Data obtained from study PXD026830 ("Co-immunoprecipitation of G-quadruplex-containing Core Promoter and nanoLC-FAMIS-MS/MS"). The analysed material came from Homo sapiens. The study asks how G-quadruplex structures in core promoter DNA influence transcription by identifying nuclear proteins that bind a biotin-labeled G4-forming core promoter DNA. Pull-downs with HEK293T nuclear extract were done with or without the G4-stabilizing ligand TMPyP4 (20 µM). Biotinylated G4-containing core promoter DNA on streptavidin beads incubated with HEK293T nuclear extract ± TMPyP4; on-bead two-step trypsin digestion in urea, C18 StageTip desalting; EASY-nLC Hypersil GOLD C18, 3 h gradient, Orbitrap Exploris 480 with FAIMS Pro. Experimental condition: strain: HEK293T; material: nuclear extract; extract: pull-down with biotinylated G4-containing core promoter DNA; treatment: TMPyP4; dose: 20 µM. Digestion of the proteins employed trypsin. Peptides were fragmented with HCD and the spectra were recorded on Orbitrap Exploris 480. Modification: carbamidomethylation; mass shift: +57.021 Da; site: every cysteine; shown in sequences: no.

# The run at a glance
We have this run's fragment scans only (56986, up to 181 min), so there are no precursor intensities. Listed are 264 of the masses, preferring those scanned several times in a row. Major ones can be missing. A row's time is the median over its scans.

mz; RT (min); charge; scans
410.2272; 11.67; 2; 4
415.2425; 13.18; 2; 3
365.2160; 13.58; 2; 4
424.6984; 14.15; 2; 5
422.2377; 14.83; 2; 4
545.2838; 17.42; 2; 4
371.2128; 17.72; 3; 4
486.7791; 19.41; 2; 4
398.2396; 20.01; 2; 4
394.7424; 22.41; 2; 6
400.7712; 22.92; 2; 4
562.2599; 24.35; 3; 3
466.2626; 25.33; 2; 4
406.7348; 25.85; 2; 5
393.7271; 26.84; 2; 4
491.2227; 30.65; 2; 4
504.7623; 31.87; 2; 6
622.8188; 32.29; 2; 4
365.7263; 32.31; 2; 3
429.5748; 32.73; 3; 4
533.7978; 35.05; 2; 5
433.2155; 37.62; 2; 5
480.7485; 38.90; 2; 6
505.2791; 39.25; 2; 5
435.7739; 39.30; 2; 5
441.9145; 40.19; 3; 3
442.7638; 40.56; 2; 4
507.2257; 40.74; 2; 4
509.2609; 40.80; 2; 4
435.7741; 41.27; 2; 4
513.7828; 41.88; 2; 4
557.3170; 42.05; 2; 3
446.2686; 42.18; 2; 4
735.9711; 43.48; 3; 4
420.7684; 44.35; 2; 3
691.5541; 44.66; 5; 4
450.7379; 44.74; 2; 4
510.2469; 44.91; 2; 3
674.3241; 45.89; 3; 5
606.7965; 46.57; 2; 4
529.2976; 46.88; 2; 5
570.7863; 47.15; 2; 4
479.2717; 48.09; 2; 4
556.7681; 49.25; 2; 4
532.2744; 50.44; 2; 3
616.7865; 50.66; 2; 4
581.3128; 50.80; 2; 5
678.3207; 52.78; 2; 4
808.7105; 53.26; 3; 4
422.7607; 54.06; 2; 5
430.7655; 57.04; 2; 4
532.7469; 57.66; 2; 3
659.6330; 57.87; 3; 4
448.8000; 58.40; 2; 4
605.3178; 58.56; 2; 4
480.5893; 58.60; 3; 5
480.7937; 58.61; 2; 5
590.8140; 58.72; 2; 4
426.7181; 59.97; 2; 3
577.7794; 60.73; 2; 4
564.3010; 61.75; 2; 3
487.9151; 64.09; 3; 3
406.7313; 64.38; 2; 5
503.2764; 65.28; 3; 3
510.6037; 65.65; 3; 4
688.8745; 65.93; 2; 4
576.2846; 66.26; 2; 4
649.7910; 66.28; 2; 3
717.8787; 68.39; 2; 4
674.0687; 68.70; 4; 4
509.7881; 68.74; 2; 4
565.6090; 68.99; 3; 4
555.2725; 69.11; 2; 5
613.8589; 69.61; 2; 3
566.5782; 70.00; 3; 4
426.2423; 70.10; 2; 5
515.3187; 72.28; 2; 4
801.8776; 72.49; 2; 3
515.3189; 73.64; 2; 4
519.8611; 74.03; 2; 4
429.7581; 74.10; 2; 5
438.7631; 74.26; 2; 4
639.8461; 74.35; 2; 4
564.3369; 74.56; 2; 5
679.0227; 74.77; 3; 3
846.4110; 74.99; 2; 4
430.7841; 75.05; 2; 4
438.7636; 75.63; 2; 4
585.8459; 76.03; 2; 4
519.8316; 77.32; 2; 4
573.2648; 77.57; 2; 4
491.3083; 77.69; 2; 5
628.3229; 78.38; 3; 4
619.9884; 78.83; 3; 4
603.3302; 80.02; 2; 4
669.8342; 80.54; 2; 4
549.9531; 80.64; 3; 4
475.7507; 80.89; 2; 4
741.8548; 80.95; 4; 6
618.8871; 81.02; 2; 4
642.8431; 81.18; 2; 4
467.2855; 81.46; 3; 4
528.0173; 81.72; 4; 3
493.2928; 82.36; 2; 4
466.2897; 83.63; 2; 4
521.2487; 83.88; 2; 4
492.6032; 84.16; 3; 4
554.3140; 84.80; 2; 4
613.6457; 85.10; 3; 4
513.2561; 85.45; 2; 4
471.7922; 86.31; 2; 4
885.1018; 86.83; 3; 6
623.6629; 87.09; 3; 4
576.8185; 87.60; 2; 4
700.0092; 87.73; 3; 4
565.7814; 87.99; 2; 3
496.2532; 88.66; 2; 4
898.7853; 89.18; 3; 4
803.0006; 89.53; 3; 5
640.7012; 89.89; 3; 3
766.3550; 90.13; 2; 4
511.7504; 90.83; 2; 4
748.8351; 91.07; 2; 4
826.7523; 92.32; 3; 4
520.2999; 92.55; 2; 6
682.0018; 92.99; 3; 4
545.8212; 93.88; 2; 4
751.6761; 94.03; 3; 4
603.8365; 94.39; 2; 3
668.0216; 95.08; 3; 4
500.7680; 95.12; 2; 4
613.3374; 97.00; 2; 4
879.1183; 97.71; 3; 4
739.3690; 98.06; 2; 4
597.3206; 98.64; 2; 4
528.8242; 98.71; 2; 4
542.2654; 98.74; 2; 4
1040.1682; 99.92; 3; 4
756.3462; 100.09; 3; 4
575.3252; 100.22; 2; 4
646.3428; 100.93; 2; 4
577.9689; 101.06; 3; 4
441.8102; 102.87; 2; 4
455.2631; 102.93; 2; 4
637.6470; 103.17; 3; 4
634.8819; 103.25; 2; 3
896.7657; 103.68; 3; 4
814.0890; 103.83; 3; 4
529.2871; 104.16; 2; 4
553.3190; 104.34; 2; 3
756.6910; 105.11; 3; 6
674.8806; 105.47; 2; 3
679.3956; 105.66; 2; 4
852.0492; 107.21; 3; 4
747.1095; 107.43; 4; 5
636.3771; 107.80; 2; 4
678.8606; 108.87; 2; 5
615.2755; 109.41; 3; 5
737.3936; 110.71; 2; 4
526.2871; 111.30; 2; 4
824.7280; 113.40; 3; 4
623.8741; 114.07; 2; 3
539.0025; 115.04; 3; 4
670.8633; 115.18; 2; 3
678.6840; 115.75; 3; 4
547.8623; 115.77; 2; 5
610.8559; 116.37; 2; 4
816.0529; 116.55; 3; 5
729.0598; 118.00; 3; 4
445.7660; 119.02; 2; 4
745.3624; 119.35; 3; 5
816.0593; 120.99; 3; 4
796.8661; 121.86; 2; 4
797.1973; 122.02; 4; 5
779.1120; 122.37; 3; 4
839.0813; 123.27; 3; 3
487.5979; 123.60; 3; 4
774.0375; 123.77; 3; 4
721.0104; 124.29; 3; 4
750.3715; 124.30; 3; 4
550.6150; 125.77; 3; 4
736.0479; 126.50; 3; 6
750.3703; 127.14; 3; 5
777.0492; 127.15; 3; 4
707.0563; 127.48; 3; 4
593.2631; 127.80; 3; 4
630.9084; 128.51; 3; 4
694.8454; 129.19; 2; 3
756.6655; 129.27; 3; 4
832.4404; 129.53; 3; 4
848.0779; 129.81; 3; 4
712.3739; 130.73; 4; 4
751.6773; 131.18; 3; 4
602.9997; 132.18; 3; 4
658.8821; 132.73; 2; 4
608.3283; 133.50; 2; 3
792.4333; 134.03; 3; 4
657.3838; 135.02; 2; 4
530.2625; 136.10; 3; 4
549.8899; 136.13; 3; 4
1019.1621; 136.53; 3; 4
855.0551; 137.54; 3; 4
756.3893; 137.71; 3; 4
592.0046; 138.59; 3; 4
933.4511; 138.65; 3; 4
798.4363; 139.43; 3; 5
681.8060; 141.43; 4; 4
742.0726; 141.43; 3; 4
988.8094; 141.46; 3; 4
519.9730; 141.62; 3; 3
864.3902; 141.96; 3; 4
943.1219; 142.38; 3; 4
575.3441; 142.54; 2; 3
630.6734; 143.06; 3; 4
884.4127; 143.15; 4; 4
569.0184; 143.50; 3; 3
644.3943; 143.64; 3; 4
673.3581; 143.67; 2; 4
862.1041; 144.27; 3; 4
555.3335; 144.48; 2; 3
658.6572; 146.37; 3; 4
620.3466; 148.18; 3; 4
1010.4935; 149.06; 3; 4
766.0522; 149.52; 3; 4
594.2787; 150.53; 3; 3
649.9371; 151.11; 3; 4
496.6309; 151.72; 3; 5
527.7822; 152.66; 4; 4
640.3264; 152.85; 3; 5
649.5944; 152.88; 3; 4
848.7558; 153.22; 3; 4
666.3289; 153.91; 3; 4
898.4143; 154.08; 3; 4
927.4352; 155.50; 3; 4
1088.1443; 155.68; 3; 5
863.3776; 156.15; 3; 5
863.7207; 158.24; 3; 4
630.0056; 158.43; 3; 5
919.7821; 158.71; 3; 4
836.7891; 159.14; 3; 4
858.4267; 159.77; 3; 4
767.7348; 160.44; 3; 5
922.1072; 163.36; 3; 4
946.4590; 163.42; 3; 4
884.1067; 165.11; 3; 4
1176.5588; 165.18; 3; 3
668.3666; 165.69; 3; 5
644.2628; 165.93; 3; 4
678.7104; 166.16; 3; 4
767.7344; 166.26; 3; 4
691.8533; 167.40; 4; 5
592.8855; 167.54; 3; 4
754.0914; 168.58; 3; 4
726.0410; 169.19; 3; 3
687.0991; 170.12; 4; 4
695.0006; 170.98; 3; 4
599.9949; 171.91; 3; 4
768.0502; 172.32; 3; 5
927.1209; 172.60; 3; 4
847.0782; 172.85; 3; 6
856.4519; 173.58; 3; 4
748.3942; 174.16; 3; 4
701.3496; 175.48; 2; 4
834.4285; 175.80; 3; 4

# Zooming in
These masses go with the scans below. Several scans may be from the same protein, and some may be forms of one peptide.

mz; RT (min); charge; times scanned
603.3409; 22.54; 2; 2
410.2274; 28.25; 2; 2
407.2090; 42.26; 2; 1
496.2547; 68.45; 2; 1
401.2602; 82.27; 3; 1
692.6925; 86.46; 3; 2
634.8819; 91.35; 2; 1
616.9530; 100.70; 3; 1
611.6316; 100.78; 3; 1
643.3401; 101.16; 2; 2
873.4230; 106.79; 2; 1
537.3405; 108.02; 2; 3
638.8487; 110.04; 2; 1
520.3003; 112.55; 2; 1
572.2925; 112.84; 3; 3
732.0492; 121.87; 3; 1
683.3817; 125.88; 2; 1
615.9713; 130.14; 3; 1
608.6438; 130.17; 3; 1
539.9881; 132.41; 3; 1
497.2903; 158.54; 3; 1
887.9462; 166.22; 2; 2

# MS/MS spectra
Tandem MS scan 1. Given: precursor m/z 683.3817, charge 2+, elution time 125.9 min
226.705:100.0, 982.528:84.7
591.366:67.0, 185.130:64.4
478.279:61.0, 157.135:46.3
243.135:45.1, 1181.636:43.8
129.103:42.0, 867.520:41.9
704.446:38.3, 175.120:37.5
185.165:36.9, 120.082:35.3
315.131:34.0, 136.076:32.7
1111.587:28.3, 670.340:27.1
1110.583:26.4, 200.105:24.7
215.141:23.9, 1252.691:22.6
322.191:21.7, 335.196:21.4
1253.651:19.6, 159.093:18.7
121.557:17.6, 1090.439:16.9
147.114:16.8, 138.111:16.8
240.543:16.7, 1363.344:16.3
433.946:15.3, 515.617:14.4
Candidate peptides: {"IAAQDYIIGVFR": "99%"}
Assigned peaks:
226.705:100.0 "?", 982.528:84.7 "y8"
591.366:67.0 "y5", 185.130:64.4 "b2"
478.279:61.0 "y4", 157.135:46.3 "a2"
243.135:45.1 "?", 1181.636:43.8 "y10"
129.103:42.0 "?", 867.520:41.9 "y7"
704.446:38.3 "y6", 175.120:37.5 "y1"
185.165:36.9 "?", 120.082:35.3 "Imm-F"
315.131:34.0 "int. AQD", 136.076:32.7 "Imm-Y"
1111.587:28.3 "y9 isotope", 670.340:27.1 "?"
1110.583:26.4 "y9", 200.105:24.7 "int. AQ"
215.141:23.9 "?", 1252.691:22.6 "y11"
322.191:21.7 "y2", 335.196:21.4 "?"
1253.651:19.6 "?", 159.093:18.7 "?"
121.557:17.6 "?", 1090.439:16.9 "?"
147.114:16.8 "?", 138.111:16.8 "?"
240.543:16.7 "?", 1363.344:16.3 "?"
433.946:15.3 "?", 515.617:14.4 "?"

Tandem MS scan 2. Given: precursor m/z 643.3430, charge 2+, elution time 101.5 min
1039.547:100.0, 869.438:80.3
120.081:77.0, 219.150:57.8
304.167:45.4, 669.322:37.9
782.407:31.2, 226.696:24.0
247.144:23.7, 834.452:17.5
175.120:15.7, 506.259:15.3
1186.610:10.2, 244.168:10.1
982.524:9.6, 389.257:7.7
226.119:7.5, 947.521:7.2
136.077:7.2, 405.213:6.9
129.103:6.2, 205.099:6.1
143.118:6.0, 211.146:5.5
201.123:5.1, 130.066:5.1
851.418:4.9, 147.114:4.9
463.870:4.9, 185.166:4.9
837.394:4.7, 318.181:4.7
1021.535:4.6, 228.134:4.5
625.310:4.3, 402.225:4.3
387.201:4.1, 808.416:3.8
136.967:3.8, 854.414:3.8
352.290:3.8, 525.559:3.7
Candidate peptides: {"VFGLSLYTTER": "99%"}
Assigned peaks:
1039.547:100.0 "y9", 869.438:80.3 "y7"
120.081:77.0 "Imm-F", 219.150:57.8 "a2"
304.167:45.4 "b3", 669.322:37.9 "y5"
782.407:31.2 "y6", 226.696:24.0 "?"
247.144:23.7 "b2", 834.452:17.5 "?"
175.120:15.7 "y1", 506.259:15.3 "y4"
1186.610:10.2 "y10", 244.168:10.1 "?"
982.524:9.6 "b9", 389.257:7.7 "?"
226.119:7.5 "?", 947.521:7.2 "?"
136.077:7.2 "Imm-Y", 405.213:6.9 "y3"
129.103:6.2 "?", 205.099:6.1 "int. FG"
143.118:6.0 "?", 211.146:5.5 "?"
201.123:5.1 "int. LS", 130.066:5.1 "?"
851.418:4.9 "?", 147.114:4.9 "?"
463.870:4.9 "?", 185.166:4.9 "?"
837.394:4.7 "?", 318.181:4.7 "int. FGL"
1021.535:4.6 "y9-H2O", 228.134:4.5 "?"
625.310:4.3 "?", 402.225:4.3 "?"
387.201:4.1 "y3-H2O", 808.416:3.8 "?"
136.967:3.8 "?", 854.414:3.8 "?"
352.290:3.8 "?", 525.559:3.7 "?"

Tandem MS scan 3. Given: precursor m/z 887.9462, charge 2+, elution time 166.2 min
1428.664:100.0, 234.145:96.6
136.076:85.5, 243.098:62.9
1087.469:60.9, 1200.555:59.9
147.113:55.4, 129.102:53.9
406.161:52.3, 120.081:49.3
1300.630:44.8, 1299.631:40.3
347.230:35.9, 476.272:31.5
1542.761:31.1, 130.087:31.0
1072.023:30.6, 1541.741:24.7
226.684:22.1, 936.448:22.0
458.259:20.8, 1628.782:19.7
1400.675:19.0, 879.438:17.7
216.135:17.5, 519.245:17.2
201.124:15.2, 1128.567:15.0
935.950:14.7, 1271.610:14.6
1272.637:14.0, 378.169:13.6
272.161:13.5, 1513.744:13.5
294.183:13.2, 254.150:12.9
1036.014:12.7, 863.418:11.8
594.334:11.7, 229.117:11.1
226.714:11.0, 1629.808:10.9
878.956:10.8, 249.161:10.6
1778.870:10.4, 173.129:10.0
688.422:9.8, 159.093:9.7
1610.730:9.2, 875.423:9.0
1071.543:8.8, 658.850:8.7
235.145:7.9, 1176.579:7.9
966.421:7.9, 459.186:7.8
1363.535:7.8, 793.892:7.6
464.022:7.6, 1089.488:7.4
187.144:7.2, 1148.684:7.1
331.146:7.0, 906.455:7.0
Candidate peptides: {"(pyro)-QAFEELRDDLVELSK": "99%"}
Assigned peaks:
1428.664:100.0 "b12", 234.145:96.6 "y2"
136.076:85.5 "?", 243.098:62.9 "?"
1087.469:60.9 "b9", 1200.555:59.9 "b10"
147.113:55.4 "y1", 129.102:53.9 "y1-H2O"
406.161:52.3 "int. FEE", 120.081:49.3 "Imm-F"
1300.630:44.8 "b11 isotope", 1299.631:40.3 "b11"
347.230:35.9 "y3", 476.272:31.5 "y4"
1542.761:31.1 "?", 130.087:31.0 "y1-NH3"
1072.023:30.6 "?", 1541.741:24.7 "b13"
226.684:22.1 "?", 936.448:22.0 "?"
458.259:20.8 "y4-H2O", 1628.782:19.7 "b14"
1400.675:19.0 "a12", 879.438:17.7 "precursor-NH3++"
216.135:17.5 "y2-H2O", 519.245:17.2 "int. FEEL"
201.124:15.2 "int. LS", 1128.567:15.0 "?"
935.950:14.7 "?", 1271.610:14.6 "?"
1272.637:14.0 "?", 378.169:13.6 "?"
272.161:13.5 "?", 1513.744:13.5 "?"
294.183:13.2 "?", 254.150:12.9 "?"
1036.014:12.7 "?", 863.418:11.8 "?"
594.334:11.7 "y10++", 229.117:11.1 "int. DL"
226.714:11.0 "?", 1629.808:10.9 "?"
878.956:10.8 "?", 249.161:10.6 "?"
1778.870:10.4 "?", 173.129:10.0 "int. LS-CO"
688.422:9.8 "y6", 159.093:9.7 "?"
1610.730:9.2 "?", 875.423:9.0 "?"
1071.543:8.8 "?", 658.850:8.7 "y11++"
235.145:7.9 "?", 1176.579:7.9 "?"
966.421:7.9 "?", 459.186:7.8 "b4"
1363.535:7.8 "?", 793.892:7.6 "?"
464.022:7.6 "?", 1089.488:7.4 "?"
187.144:7.2 "?", 1148.684:7.1 "?"
331.146:7.0 "?", 906.455:7.0 "?"

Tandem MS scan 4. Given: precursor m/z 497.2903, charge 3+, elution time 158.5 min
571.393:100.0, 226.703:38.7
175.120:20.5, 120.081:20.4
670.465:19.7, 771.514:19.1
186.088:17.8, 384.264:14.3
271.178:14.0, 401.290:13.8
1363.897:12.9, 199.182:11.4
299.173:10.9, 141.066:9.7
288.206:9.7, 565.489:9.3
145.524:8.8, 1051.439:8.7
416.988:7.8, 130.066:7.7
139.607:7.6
Candidate peptides: {"GGALLFCTVGILLR": "99%"}
Assigned peaks:
571.393:100.0 "y5", 226.703:38.7 "?"
175.120:20.5 "y1", 120.081:20.4 "Imm-F"
670.465:19.7 "y6", 771.514:19.1 "y7"
186.088:17.8 "b3", 384.264:14.3 "y3-NH3"
271.178:14.0 "y2-NH3", 401.290:13.8 "y3"
1363.897:12.9 "?", 199.182:11.4 "?"
299.173:10.9 "b4", 141.066:9.7 "?"
288.206:9.7 "y2", 565.489:9.3 "?"
145.524:8.8 "?", 1051.439:8.7 "?"
416.988:7.8 "?", 130.066:7.7 "?"
139.607:7.6 "?"

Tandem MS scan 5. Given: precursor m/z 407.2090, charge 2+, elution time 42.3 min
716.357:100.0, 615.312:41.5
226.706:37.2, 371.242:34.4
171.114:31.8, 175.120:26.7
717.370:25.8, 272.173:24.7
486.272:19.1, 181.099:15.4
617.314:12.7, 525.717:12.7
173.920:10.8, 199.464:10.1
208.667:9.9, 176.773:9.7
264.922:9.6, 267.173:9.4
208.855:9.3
Candidate peptides: {"PTEDVPR": "99%"}
Assigned peaks:
716.357:100.0 "y6", 615.312:41.5 "y5"
226.706:37.2 "?", 371.242:34.4 "y3"
171.114:31.8 "a2", 175.120:26.7 "y1"
717.370:25.8 "?", 272.173:24.7 "y2"
486.272:19.1 "y4", 181.099:15.4 "b2-H2O"
617.314:12.7 "?", 525.717:12.7 "?"
173.920:10.8 "?", 199.464:10.1 "?"
208.667:9.9 "?", 176.773:9.7 "?"
264.922:9.6 "?", 267.173:9.4 "?"
208.855:9.3 "?"

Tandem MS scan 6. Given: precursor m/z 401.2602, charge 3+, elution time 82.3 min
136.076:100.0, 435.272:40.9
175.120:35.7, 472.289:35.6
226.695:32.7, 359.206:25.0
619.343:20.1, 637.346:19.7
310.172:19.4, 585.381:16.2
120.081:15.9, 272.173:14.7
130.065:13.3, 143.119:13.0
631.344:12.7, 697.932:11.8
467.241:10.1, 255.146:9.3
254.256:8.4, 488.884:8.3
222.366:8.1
Candidate peptides: {"KVLLYLLSPR": "99%"}
Assigned peaks:
136.076:100.0 "Imm-Y", 435.272:40.9 "?"
175.120:35.7 "y1", 472.289:35.6 "y4"
226.695:32.7 "?", 359.206:25.0 "y3"
619.343:20.1 "?", 637.346:19.7 "?"
310.172:19.4 "?", 585.381:16.2 "y5"
120.081:15.9 "?", 272.173:14.7 "y2"
130.065:13.3 "?", 143.119:13.0 "?"
631.344:12.7 "?", 697.932:11.8 "?"
467.241:10.1 "?", 255.146:9.3 "y2-NH3"
254.256:8.4 "?", 488.884:8.3 "?"
222.366:8.1 "?"

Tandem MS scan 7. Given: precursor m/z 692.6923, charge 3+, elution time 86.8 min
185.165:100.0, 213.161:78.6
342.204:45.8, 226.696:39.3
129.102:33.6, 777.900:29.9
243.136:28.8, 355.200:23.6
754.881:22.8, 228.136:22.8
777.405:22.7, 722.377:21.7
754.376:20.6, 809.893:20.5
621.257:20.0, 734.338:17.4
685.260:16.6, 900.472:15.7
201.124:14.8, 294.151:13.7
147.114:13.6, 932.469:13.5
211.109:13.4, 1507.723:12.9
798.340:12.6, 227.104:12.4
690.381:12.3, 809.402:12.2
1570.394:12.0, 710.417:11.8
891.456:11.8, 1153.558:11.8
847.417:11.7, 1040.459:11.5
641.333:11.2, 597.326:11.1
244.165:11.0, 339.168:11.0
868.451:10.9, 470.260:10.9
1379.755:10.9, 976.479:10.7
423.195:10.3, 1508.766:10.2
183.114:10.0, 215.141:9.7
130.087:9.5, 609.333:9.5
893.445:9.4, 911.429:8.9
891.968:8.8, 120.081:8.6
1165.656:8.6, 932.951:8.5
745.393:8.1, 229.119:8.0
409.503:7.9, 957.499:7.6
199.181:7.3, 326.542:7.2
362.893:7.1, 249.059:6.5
Candidate peptides: {"VLEVQPEKLELIM(ox)DEM(ox)K": "99%"}
Assigned peaks:
185.165:100.0 "a2", 213.161:78.6 "b2"
342.204:45.8 "b3", 226.696:39.3 "?"
129.102:33.6 "y1-H2O", 777.900:29.9 "?"
243.136:28.8 "int. LE", 355.200:23.6 "int. PEK"
754.881:22.8 "y12++ isotope", 228.136:22.8 "int. VQ"
777.405:22.7 "?", 722.377:21.7 "y12-CH4SO++"
754.376:20.6 "y12++", 809.893:20.5 "y13-NH3++"
621.257:20.0 "y5-CH4SO", 734.338:17.4 "?"
685.260:16.6 "y5", 900.472:15.7 "?"
201.124:14.8 "int. EV-CO", 294.151:13.7 "y2"
147.114:13.6 "y1", 932.469:13.5 "y15++"
211.109:13.4 "int. EV-H2O", 1507.723:12.9 "y12"
798.340:12.6 "y6", 227.104:12.4 "int. PE"
690.381:12.3 "?", 809.402:12.2 "y13-H2O++"
1570.394:12.0 "?", 710.417:11.8 "int. PEKLEL"
891.456:11.8 "?", 1153.558:11.8 "y9"
847.417:11.7 "?", 1040.459:11.5 "y8"
641.333:11.2 "y10++", 597.326:11.1 "int. PEKLE"
244.165:11.0 "?", 339.168:11.0 "?"
868.451:10.9 "?", 470.260:10.9 "?"
1379.755:10.9 "?", 976.479:10.7 "y8-CH4SO"
423.195:10.3 "y3", 1508.766:10.2 "?"
183.114:10.0 "?", 215.141:9.7 "int. LE-CO"
130.087:9.5 "y1-NH3", 609.333:9.5 "y10-CH4SO++"
893.445:9.4 "?", 911.429:8.9 "y7"
891.968:8.8 "b15++", 120.081:8.6 "?"
1165.656:8.6 "b10", 932.951:8.5 "?"
745.393:8.1 "?", 229.119:8.0 "int. EV"
409.503:7.9 "?", 957.499:7.6 "?"
199.181:7.3 "?", 326.542:7.2 "?"
362.893:7.1 "?", 249.059:6.5 "?"

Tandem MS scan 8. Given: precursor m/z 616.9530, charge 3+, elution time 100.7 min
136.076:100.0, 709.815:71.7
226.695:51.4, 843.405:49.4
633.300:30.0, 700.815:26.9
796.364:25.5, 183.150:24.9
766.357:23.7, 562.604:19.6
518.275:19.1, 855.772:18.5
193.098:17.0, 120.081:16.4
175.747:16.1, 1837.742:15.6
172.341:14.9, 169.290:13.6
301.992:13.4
Candidate peptides: {"YGPIADVSIVYDQQSR + a calcium ion in place of two protons (+37.947 Da) (site open)": "40%"}
Assigned peaks:
136.076:100.0 "Imm-Y", 709.815:71.7 "y12++"
226.695:51.4 "?", 843.405:49.4 "y15++"
633.300:30.0 "y5", 700.815:26.9 "y12-H2O++"
796.364:25.5 "y6", 183.150:24.9 "?"
766.357:23.7 "y13++", 562.604:19.6 "y15+++"
518.275:19.1 "y4", 855.772:18.5 "?"
193.098:17.0 "a2", 120.081:16.4 "?"
175.747:16.1 "?", 1837.742:15.6 "?"
172.341:14.9 "?", 169.290:13.6 "?"
301.992:13.4 "?"

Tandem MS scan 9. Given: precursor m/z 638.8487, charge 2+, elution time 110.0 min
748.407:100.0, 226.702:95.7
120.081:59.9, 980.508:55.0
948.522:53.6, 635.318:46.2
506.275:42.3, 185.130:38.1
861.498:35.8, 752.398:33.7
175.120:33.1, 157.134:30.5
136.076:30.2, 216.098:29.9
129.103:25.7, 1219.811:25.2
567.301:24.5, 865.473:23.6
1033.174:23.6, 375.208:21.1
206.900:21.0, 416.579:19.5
Candidate peptides: {"LSQSLLELW(diox)R": "90%"}
Assigned peaks:
748.407:100.0 "y5", 226.702:95.7 "?"
120.081:59.9 "?", 980.508:55.0 "?"
948.522:53.6 "y7", 635.318:46.2 "y4"
506.275:42.3 "y3", 185.130:38.1 "?"
861.498:35.8 "y6", 752.398:33.7 "?"
175.120:33.1 "y1", 157.134:30.5 "?"
136.076:30.2 "?", 216.098:29.9 "?"
129.103:25.7 "?", 1219.811:25.2 "?"
567.301:24.5 "?", 865.473:23.6 "?"
1033.174:23.6 "?", 375.208:21.1 "?"
206.900:21.0 "?", 416.579:19.5 "?"

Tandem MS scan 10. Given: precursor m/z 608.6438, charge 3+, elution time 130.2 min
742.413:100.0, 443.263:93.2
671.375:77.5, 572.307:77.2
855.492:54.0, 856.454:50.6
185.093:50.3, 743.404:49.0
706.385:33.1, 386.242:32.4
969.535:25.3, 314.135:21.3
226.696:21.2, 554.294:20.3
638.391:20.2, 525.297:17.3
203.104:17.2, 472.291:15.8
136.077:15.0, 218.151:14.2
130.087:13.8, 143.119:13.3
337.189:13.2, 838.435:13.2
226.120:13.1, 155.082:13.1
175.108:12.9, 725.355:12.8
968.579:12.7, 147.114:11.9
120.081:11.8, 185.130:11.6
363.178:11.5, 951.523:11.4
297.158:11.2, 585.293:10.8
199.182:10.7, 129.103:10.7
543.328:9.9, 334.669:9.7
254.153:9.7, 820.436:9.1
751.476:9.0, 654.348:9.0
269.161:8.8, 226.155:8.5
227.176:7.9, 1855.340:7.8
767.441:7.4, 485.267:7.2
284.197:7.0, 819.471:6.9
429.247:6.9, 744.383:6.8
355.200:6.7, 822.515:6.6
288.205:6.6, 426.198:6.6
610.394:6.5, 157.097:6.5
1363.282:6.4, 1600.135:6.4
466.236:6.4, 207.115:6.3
Candidate peptides: {"ENYLEENLLYAPSLR": "90%"}
Assigned peaks:
742.413:100.0 "?", 443.263:93.2 "?"
671.375:77.5 "?", 572.307:77.2 "?"
855.492:54.0 "?", 856.454:50.6 "?"
185.093:50.3 "?", 743.404:49.0 "?"
706.385:33.1 "y6", 386.242:32.4 "?"
969.535:25.3 "?", 314.135:21.3 "?"
226.696:21.2 "?", 554.294:20.3 "?"
638.391:20.2 "?", 525.297:17.3 "?"
203.104:17.2 "?", 472.291:15.8 "y4"
136.077:15.0 "Imm-Y", 218.151:14.2 "?"
130.087:13.8 "?", 143.119:13.3 "?"
337.189:13.2 "?", 838.435:13.2 "?"
226.120:13.1 "?", 155.082:13.1 "?"
175.108:12.9 "?", 725.355:12.8 "?"
968.579:12.7 "?", 147.114:11.9 "?"
120.081:11.8 "?", 185.130:11.6 "?"
363.178:11.5 "?", 951.523:11.4 "?"
297.158:11.2 "?", 585.293:10.8 "?"
199.182:10.7 "?", 129.103:10.7 "?"
543.328:9.9 "y5", 334.669:9.7 "?"
254.153:9.7 "?", 820.436:9.1 "?"
751.476:9.0 "?", 654.348:9.0 "?"
269.161:8.8 "?", 226.155:8.5 "?"
227.176:7.9 "?", 1855.340:7.8 "?"
767.441:7.4 "?", 485.267:7.2 "?"
284.197:7.0 "?", 819.471:6.9 "y7"
429.247:6.9 "?", 744.383:6.8 "?"
355.200:6.7 "?", 822.515:6.6 "?"
288.205:6.6 "y2", 426.198:6.6 "?"
610.394:6.5 "?", 157.097:6.5 "?"
1363.282:6.4 "?", 1600.135:6.4 "?"
466.236:6.4 "?", 207.115:6.3 "?"
Probably mixed in: TTEPGVTGLLLAVEGPAAK (3+, m/z 608.68): 147.114 [y1], 203.104 [b2], 218.151 [y2], 386.242 [y4], 443.263 [y5], 572.307 [y6], 585.293 [b6], 671.375 [y7], 742.413 [y8], 855.492 [y9], 968.579 [y10], 969.535 [b10]

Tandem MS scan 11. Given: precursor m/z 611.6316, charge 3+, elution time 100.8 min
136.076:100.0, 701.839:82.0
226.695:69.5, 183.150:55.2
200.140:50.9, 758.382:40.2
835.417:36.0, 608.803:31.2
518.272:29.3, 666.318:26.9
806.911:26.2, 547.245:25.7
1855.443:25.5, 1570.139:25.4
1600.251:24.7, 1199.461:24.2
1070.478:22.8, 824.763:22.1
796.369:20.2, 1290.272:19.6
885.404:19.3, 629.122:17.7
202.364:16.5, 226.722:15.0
Candidate peptides: {"YGPIADVSIVYDQQSR + a sodium ion in place of a proton (+21.982 Da) (site open)": "40%"}
Assigned peaks:
136.076:100.0 "Imm-Y", 701.839:82.0 "y12++"
226.695:69.5 "?", 183.150:55.2 "?"
200.140:50.9 "?", 758.382:40.2 "y13++"
835.417:36.0 "y15++", 608.803:31.2 "y10++"
518.272:29.3 "y4", 666.318:26.9 "y11++"
806.911:26.2 "y14++", 547.245:25.7 "?"
1855.443:25.5 "?", 1570.139:25.4 "?"
1600.251:24.7 "?", 1199.461:24.2 "?"
1070.478:22.8 "?", 824.763:22.1 "?"
796.369:20.2 "?", 1290.272:19.6 "?"
885.404:19.3 "?", 629.122:17.7 "?"
202.364:16.5 "?", 226.722:15.0 "?"

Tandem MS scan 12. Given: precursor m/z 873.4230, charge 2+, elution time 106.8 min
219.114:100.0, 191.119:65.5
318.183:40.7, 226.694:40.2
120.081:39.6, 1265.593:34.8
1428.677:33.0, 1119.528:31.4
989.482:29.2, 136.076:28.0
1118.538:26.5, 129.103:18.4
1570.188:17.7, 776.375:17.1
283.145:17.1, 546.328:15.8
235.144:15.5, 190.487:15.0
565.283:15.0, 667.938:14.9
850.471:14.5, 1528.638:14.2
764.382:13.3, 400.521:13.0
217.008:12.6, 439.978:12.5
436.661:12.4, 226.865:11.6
Candidate peptides: {"AFVYFENVDDAKEAK": "99%"}
Assigned peaks:
219.114:100.0 "b2", 191.119:65.5 "a2"
318.183:40.7 "b3", 226.694:40.2 "?"
120.081:39.6 "Imm-F", 1265.593:34.8 "y11"
1428.677:33.0 "y12", 1119.528:31.4 "?"
989.482:29.2 "y9", 136.076:28.0 "Imm-Y"
1118.538:26.5 "y10", 129.103:18.4 "y1-H2O"
1570.188:17.7 "?", 776.375:17.1 "y7"
283.145:17.1 "?", 546.328:15.8 "y5"
235.144:15.5 "?", 190.487:15.0 "?"
565.283:15.0 "?", 667.938:14.9 "?"
850.471:14.5 "?", 1528.638:14.2 "?"
764.382:13.3 "y13++", 400.521:13.0 "?"
217.008:12.6 "?", 439.978:12.5 "?"
436.661:12.4 "?", 226.865:11.6 "?"

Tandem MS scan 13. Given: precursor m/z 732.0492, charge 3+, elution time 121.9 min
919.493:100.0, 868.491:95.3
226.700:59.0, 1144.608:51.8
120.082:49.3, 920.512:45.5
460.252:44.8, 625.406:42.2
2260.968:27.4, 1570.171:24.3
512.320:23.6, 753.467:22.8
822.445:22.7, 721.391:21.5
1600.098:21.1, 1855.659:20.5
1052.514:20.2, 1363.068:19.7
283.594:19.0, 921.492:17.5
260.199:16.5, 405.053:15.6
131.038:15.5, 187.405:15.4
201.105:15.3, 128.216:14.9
Candidate peptides: {"RIELIQDFEMPTVCTTIK": "99%"}
Assigned peaks:
919.493:100.0 "y8", 868.491:95.3 "b7"
226.700:59.0 "?", 1144.608:51.8 "b9"
120.082:49.3 "Imm-F", 920.512:45.5 "?"
460.252:44.8 "y8++", 625.406:42.2 "b5"
2260.968:27.4 "?", 1570.171:24.3 "?"
512.320:23.6 "b4", 753.467:22.8 "b6"
822.445:22.7 "y7", 721.391:21.5 "y6"
1600.098:21.1 "?", 1855.659:20.5 "?"
1052.514:20.2 "?", 1363.068:19.7 "?"
283.594:19.0 "?", 921.492:17.5 "?"
260.199:16.5 "y2", 405.053:15.6 "?"
131.038:15.5 "?", 187.405:15.4 "?"
201.105:15.3 "?", 128.216:14.9 "?"

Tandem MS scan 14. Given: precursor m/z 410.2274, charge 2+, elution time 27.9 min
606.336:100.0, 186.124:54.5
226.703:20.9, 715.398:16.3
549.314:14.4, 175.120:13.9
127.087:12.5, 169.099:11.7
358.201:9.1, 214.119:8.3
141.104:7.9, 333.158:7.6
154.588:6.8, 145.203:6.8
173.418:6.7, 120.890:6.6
Candidate peptides: {"NVGFQVR": "60%"}
Assigned peaks:
606.336:100.0 "y5", 186.124:54.5 "a2"
226.703:20.9 "?", 715.398:16.3 "?"
549.314:14.4 "y4", 175.120:13.9 "y1"
127.087:12.5 "?", 169.099:11.7 "?"
358.201:9.1 "?", 214.119:8.3 "b2"
141.104:7.9 "?", 333.158:7.6 "int. GFQ"
154.588:6.8 "?", 145.203:6.8 "?"
173.418:6.7 "?", 120.890:6.6 "?"

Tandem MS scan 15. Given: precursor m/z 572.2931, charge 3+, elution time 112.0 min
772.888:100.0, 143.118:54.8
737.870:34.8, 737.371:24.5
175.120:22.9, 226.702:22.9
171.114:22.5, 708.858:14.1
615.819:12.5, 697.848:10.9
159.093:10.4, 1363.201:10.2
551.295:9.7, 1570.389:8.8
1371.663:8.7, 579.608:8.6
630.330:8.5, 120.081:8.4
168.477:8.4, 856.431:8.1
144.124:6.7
Candidate peptides: {"AVAGWEEVLRWQDR": "90%"}
Assigned peaks:
772.888:100.0 "y12++", 143.118:54.8 "a2"
737.870:34.8 "y11++ isotope", 737.371:24.5 "y11++"
175.120:22.9 "y1", 226.702:22.9 "?"
171.114:22.5 "b2", 708.858:14.1 "y10++"
615.819:12.5 "y9++", 697.848:10.9 "?"
159.093:10.4 "Imm-W", 1363.201:10.2 "?"
551.295:9.7 "y8++", 1570.389:8.8 "?"
1371.663:8.7 "?", 579.608:8.6 "?"
630.330:8.5 "?", 120.081:8.4 "?"
168.477:8.4 "?", 856.431:8.1 "?"
144.124:6.7 "?"

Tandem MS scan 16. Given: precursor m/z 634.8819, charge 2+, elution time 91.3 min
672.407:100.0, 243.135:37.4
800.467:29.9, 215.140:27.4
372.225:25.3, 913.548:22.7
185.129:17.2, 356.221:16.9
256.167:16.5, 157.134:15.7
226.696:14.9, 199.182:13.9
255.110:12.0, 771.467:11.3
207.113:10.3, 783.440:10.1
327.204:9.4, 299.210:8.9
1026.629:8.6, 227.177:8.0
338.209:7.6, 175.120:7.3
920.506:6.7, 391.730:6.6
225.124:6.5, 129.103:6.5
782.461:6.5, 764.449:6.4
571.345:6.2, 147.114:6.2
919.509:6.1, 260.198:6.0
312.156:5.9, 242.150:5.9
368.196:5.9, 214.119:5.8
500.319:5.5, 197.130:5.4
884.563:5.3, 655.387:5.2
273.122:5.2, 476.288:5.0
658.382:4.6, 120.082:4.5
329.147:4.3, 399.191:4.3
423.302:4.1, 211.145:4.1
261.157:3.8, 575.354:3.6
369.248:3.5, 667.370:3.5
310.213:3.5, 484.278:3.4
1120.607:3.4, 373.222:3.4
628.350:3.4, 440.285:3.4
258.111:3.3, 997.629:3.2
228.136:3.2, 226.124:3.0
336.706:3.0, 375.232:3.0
Candidate peptides: {"ELLLQPVTISR": "99%"}
Assigned peaks:
672.407:100.0 "y6", 243.135:37.4 "b2"
800.467:29.9 "y7", 215.140:27.4 "a2"
372.225:25.3 "?", 913.548:22.7 "y8"
185.129:17.2 "?", 356.221:16.9 "b3"
256.167:16.5 "?", 157.134:15.7 "?"
226.696:14.9 "?", 199.182:13.9 "int. LL-CO"
255.110:12.0 "?", 771.467:11.3 "?"
207.113:10.3 "?", 783.440:10.1 "y7-NH3"
327.204:9.4 "?", 299.210:8.9 "?"
1026.629:8.6 "y9", 227.177:8.0 "int. LL"
338.209:7.6 "b3-H2O", 175.120:7.3 "y1"
920.506:6.7 "?", 391.730:6.6 "y7-H2O++"
225.124:6.5 "b2-H2O", 129.103:6.5 "?"
782.461:6.5 "y7-H2O", 764.449:6.4 "?"
571.345:6.2 "?", 147.114:6.2 "?"
919.509:6.1 "?", 260.198:6.0 "?"
312.156:5.9 "?", 242.150:5.9 "int. LQ"
368.196:5.9 "?", 214.119:5.8 "?"
500.319:5.5 "?", 197.130:5.4 "int. PV"
884.563:5.3 "?", 655.387:5.2 "y6-NH3"
273.122:5.2 "?", 476.288:5.0 "y4"
658.382:4.6 "?", 120.082:4.5 "?"
329.147:4.3 "?", 399.191:4.3 "?"
423.302:4.1 "?", 211.145:4.1 "?"
261.157:3.8 "?", 575.354:3.6 "y5"
369.248:3.5 "?", 667.370:3.5 "?"
310.213:3.5 "?", 484.278:3.4 "?"
1120.607:3.4 "?", 373.222:3.4 "?"
628.350:3.4 "?", 440.285:3.4 "?"
258.111:3.3 "?", 997.629:3.2 "?"
228.136:3.2 "?", 226.124:3.0 "?"
336.706:3.0 "y6++", 375.232:3.0 "y3"
Probably mixed in: NGTLILSPVDIK (2+, m/z 635.37): 147.114 [y1], 260.198 [y2], 273.122 [b3], 571.345 [y5], 658.382 [y6], 771.467 [y7], 997.629 [y9]

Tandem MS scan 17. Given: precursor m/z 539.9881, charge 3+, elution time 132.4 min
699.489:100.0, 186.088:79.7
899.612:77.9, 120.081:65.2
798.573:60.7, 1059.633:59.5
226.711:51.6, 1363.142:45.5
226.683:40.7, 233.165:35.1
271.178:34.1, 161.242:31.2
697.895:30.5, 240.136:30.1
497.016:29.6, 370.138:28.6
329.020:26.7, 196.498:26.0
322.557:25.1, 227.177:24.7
Compared with scan 4, the neutral mass is about 128.09 Da heavier. Shared peaks include scan 4's b3. Moved by the same mass: scan 4's y5 to 699.489 (y6 here), y7 to 899.612 (y8 here).
Candidate peptides: {"GGALLFCTVGILLRK": "90%"}
Assigned peaks:
699.489:100.0 "y6", 186.088:79.7 "b3"
899.612:77.9 "y8", 120.081:65.2 "Imm-F"
798.573:60.7 "?", 1059.633:59.5 "y9"
226.711:51.6 "?", 1363.142:45.5 "?"
226.683:40.7 "?", 233.165:35.1 "?"
271.178:34.1 "?", 161.242:31.2 "?"
697.895:30.5 "?", 240.136:30.1 "?"
497.016:29.6 "?", 370.138:28.6 "?"
329.020:26.7 "?", 196.498:26.0 "?"
322.557:25.1 "?", 227.177:24.7 "int. LL"

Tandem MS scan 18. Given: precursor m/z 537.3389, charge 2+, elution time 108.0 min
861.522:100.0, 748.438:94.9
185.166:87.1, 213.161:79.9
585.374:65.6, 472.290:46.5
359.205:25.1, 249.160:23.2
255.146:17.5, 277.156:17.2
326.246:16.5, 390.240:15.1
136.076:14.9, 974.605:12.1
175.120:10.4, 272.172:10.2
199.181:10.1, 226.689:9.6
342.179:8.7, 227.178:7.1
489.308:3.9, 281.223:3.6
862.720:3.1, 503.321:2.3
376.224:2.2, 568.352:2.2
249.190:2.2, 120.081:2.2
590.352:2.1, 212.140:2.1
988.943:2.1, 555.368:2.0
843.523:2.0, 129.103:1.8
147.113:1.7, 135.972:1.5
Compared with scan 6, the neutral mass is about 128.10 Da lighter. The peaks in common include scan 6's y1, y2, y3, y4 and y5.
Candidate peptides: {"VLLYLLSPR": "99%"}
Assigned peaks:
861.522:100.0 "y7", 748.438:94.9 "y6"
185.166:87.1 "a2", 213.161:79.9 "b2"
585.374:65.6 "y5", 472.290:46.5 "y4"
359.205:25.1 "y3", 249.160:23.2 "int. LY-CO"
255.146:17.5 "y2-NH3", 277.156:17.2 "int. LY"
326.246:16.5 "b3", 390.240:15.1 "int. LLY"
136.076:14.9 "Imm-Y", 974.605:12.1 "y8"
175.120:10.4 "y1", 272.172:10.2 "y2"
199.181:10.1 "int. LL-CO", 226.689:9.6 "?"
342.179:8.7 "y3-NH3", 227.178:7.1 "int. LL"
489.308:3.9 "b4", 281.223:3.6 "?"
862.720:3.1 "?", 503.321:2.3 "int. LLYL"
376.224:2.2 "?", 568.352:2.2 "y5-NH3"
249.190:2.2 "?", 120.081:2.2 "?"
590.352:2.1 "?", 212.140:2.1 "?"
988.943:2.1 "?", 555.368:2.0 "?"
843.523:2.0 "?", 129.103:1.8 "?"
147.113:1.7 "?", 135.972:1.5 "?"

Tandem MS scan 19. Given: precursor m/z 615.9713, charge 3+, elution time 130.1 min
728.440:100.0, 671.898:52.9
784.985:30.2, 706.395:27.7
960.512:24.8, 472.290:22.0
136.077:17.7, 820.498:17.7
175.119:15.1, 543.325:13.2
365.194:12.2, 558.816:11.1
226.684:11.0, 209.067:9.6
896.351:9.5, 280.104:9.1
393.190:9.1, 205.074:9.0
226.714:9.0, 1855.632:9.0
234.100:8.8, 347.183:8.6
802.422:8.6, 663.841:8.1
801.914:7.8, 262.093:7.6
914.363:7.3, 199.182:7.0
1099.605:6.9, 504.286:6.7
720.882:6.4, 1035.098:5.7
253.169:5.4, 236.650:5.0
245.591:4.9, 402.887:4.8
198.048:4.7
Against scan 10, the neutral mass is about 21.98 Da heavier. Recurring here: scan 10's y4, y5 and y6.
Candidate peptides: {"ENYLEENLLYAPSLR and a sodium ion in place of a proton (+21.982 Da), position not fixed by the fragments": "90%"}
Assigned peaks:
728.440:100.0 "?", 671.898:52.9 "?"
784.985:30.2 "?", 706.395:27.7 "y6"
960.512:24.8 "?", 472.290:22.0 "y4"
136.077:17.7 "Imm-Y", 820.498:17.7 "?"
175.119:15.1 "y1", 543.325:13.2 "y5"
365.194:12.2 "?", 558.816:11.1 "?"
226.684:11.0 "?", 209.067:9.6 "?"
896.351:9.5 "b7-H2O", 280.104:9.1 "?"
393.190:9.1 "?", 205.074:9.0 "?"
226.714:9.0 "?", 1855.632:9.0 "?"
234.100:8.8 "?", 347.183:8.6 "?"
802.422:8.6 "y13++ isotope", 663.841:8.1 "y11++"
801.914:7.8 "y13++", 262.093:7.6 "?"
914.363:7.3 "b7", 199.182:7.0 "?"
1099.605:6.9 "?", 504.286:6.7 "int. NLLY"
720.882:6.4 "?", 1035.098:5.7 "?"
253.169:5.4 "?", 236.650:5.0 "y4++"
245.591:4.9 "?", 402.887:4.8 "?"
198.048:4.7 "?"

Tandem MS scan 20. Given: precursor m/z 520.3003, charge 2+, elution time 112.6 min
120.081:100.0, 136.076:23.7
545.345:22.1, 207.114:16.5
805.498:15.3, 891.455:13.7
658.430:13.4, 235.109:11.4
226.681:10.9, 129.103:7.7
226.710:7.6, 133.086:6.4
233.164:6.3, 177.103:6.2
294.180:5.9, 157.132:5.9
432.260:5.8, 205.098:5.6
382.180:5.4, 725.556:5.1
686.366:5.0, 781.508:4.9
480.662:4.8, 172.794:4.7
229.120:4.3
Candidate peptides: {"AYFILSLGR": "99%"}
Assigned peaks:
120.081:100.0 "Imm-F", 136.076:23.7 "Imm-Y"
545.345:22.1 "y5", 207.114:16.5 "a2"
805.498:15.3 "y7", 891.455:13.7 "?"
658.430:13.4 "y6", 235.109:11.4 "b2"
226.681:10.9 "?", 129.103:7.7 "?"
226.710:7.6 "?", 133.086:6.4 "?"
233.164:6.3 "?", 177.103:6.2 "?"
294.180:5.9 "?", 157.132:5.9 "?"
432.260:5.8 "y4", 205.098:5.6 "?"
382.180:5.4 "b3", 725.556:5.1 "?"
686.366:5.0 "?", 781.508:4.9 "?"
480.662:4.8 "?", 172.794:4.7 "?"
229.120:4.3 "?"

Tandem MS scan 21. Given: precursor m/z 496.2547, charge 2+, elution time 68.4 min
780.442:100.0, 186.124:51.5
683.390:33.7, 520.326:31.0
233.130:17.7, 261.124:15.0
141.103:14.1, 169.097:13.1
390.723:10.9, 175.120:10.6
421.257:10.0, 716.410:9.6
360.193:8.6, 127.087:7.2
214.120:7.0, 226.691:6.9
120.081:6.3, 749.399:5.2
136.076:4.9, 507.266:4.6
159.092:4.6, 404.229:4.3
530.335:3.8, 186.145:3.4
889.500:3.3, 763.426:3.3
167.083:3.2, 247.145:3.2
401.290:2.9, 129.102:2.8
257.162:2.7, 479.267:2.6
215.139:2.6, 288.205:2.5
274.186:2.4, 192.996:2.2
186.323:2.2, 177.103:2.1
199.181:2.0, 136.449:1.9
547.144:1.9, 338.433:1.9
Candidate peptides: {"QM(ox)WEILR": "90%"}
Assigned peaks:
780.442:100.0 "?", 186.124:51.5 "?"
683.390:33.7 "?", 520.326:31.0 "?"
233.130:17.7 "?", 261.124:15.0 "?"
141.103:14.1 "?", 169.097:13.1 "?"
390.723:10.9 "?", 175.120:10.6 "y1"
421.257:10.0 "?", 716.410:9.6 "y5"
360.193:8.6 "?", 127.087:7.2 "?"
214.120:7.0 "?", 226.691:6.9 "?"
120.081:6.3 "?", 749.399:5.2 "?"
136.076:4.9 "?", 507.266:4.6 "?"
159.092:4.6 "Imm-W", 404.229:4.3 "?"
530.335:3.8 "y4", 186.145:3.4 "?"
889.500:3.3 "?", 763.426:3.3 "?"
167.083:3.2 "?", 247.145:3.2 "?"
401.290:2.9 "y3", 129.102:2.8 "?"
257.162:2.7 "?", 479.267:2.6 "?"
215.139:2.6 "?", 288.205:2.5 "y2"
274.186:2.4 "?", 192.996:2.2 "?"
186.323:2.2 "?", 177.103:2.1 "?"
199.181:2.0 "?", 136.449:1.9 "?"
547.144:1.9 "?", 338.433:1.9 "?"

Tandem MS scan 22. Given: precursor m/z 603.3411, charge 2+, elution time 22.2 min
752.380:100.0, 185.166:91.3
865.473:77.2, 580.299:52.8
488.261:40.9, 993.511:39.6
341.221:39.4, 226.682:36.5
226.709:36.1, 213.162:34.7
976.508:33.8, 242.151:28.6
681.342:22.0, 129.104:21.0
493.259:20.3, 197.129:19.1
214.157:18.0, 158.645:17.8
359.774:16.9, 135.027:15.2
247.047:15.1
Candidate peptides: {"VIQIATSSSTAK": "99%"}
Assigned peaks:
752.380:100.0 "y8", 185.166:91.3 "a2"
865.473:77.2 "y9", 580.299:52.8 "y6"
488.261:40.9 "y10-H2O++", 993.511:39.6 "y10"
341.221:39.4 "b3", 226.682:36.5 "?"
226.709:36.1 "?", 213.162:34.7 "b2"
976.508:33.8 "y10-NH3", 242.151:28.6 "int. IQ"
681.342:22.0 "y7", 129.104:21.0 "y1-H2O"
493.259:20.3 "y5", 197.129:19.1 "?"
214.157:18.0 "int. IQ-CO", 158.645:17.8 "?"
359.774:16.9 "?", 135.027:15.2 "?"
247.047:15.1 "?"

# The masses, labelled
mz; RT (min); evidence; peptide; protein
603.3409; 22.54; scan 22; VIQIATSSSTAK; DHX30
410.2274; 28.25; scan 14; NVGFQVR (uncertain); DHX30, if the peptide is right
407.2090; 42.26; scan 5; PTEDVPR; RPL6
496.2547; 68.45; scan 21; QM(ox)WEILR; PUM3
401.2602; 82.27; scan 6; KVLLYLLSPR; PUM3
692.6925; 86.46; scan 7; VLEVQPEKLELIM(ox)DEM(ox)K; PUM3
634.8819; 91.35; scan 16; ELLLQPVTISR; ARPC4
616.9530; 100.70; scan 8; YGPIADVSIVYDQQSR plus a calcium ion in place of two protons (+37.947 Da), site not determined (only a guess); TRA2B, if the peptide is right
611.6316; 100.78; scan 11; YGPIADVSIVYDQQSR with a sodium ion in place of a proton (+21.982 Da) (unlocalised) (only a guess); TRA2B, if the peptide is right
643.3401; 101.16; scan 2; VFGLSLYTTER; TRA2B (or a close relative)
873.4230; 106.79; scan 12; AFVYFENVDDAKEAK; TRA2B
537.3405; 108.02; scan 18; VLLYLLSPR; PUM3
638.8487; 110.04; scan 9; LSQSLLELW(diox)R; DHX30
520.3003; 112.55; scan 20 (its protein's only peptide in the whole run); AYFILSLGR; CTC1 (rests on one peptide)
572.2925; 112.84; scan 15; AVAGWEEVLRWQDR; DHX30
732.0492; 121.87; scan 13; RIELIQDFEMPTVCTTIK; NOL10
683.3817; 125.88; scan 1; IAAQDYIIGVFR; TWNK
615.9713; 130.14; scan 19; ENYLEENLLYAPSLR plus a sodium ion in place of a proton (+21.982 Da), site not determined; DHX30
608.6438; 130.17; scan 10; ENYLEENLLYAPSLR; DHX30
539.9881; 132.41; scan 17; GGALLFCTVGILLRK; DHX30
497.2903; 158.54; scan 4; GGALLFCTVGILLR; DHX30
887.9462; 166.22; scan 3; (pyro)-QAFEELRDDLVELSK; PUM3

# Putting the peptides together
- Scans 2 and 12: 2 peptides of Transformer-2 protein homolog beta (TRA2B, P62995). These scans cover residues 122-132 and 162-176 of its 288 residues. 1 of the peptides could also come from a close relative. Scans 8 and 11 may belong here too.
- Scans 3, 6, 7, 18 and 21: 5 peptides of Pumilio homolog 3 (PUM3, Q15397). These scans cover residues 140-146, 197-211, 294-310 and 440-449 of its 648 residues.
- Scans 4, 9, 10, 15, 17, 19 and 22: 6 peptides of ATP-dependent RNA helicase DHX30 (DHX30, Q7L2E3). These scans cover residues 252-263, 413-422, 529-543, 942-955 and 959-973 of its 1194 residues. Scan 14 may belong here too.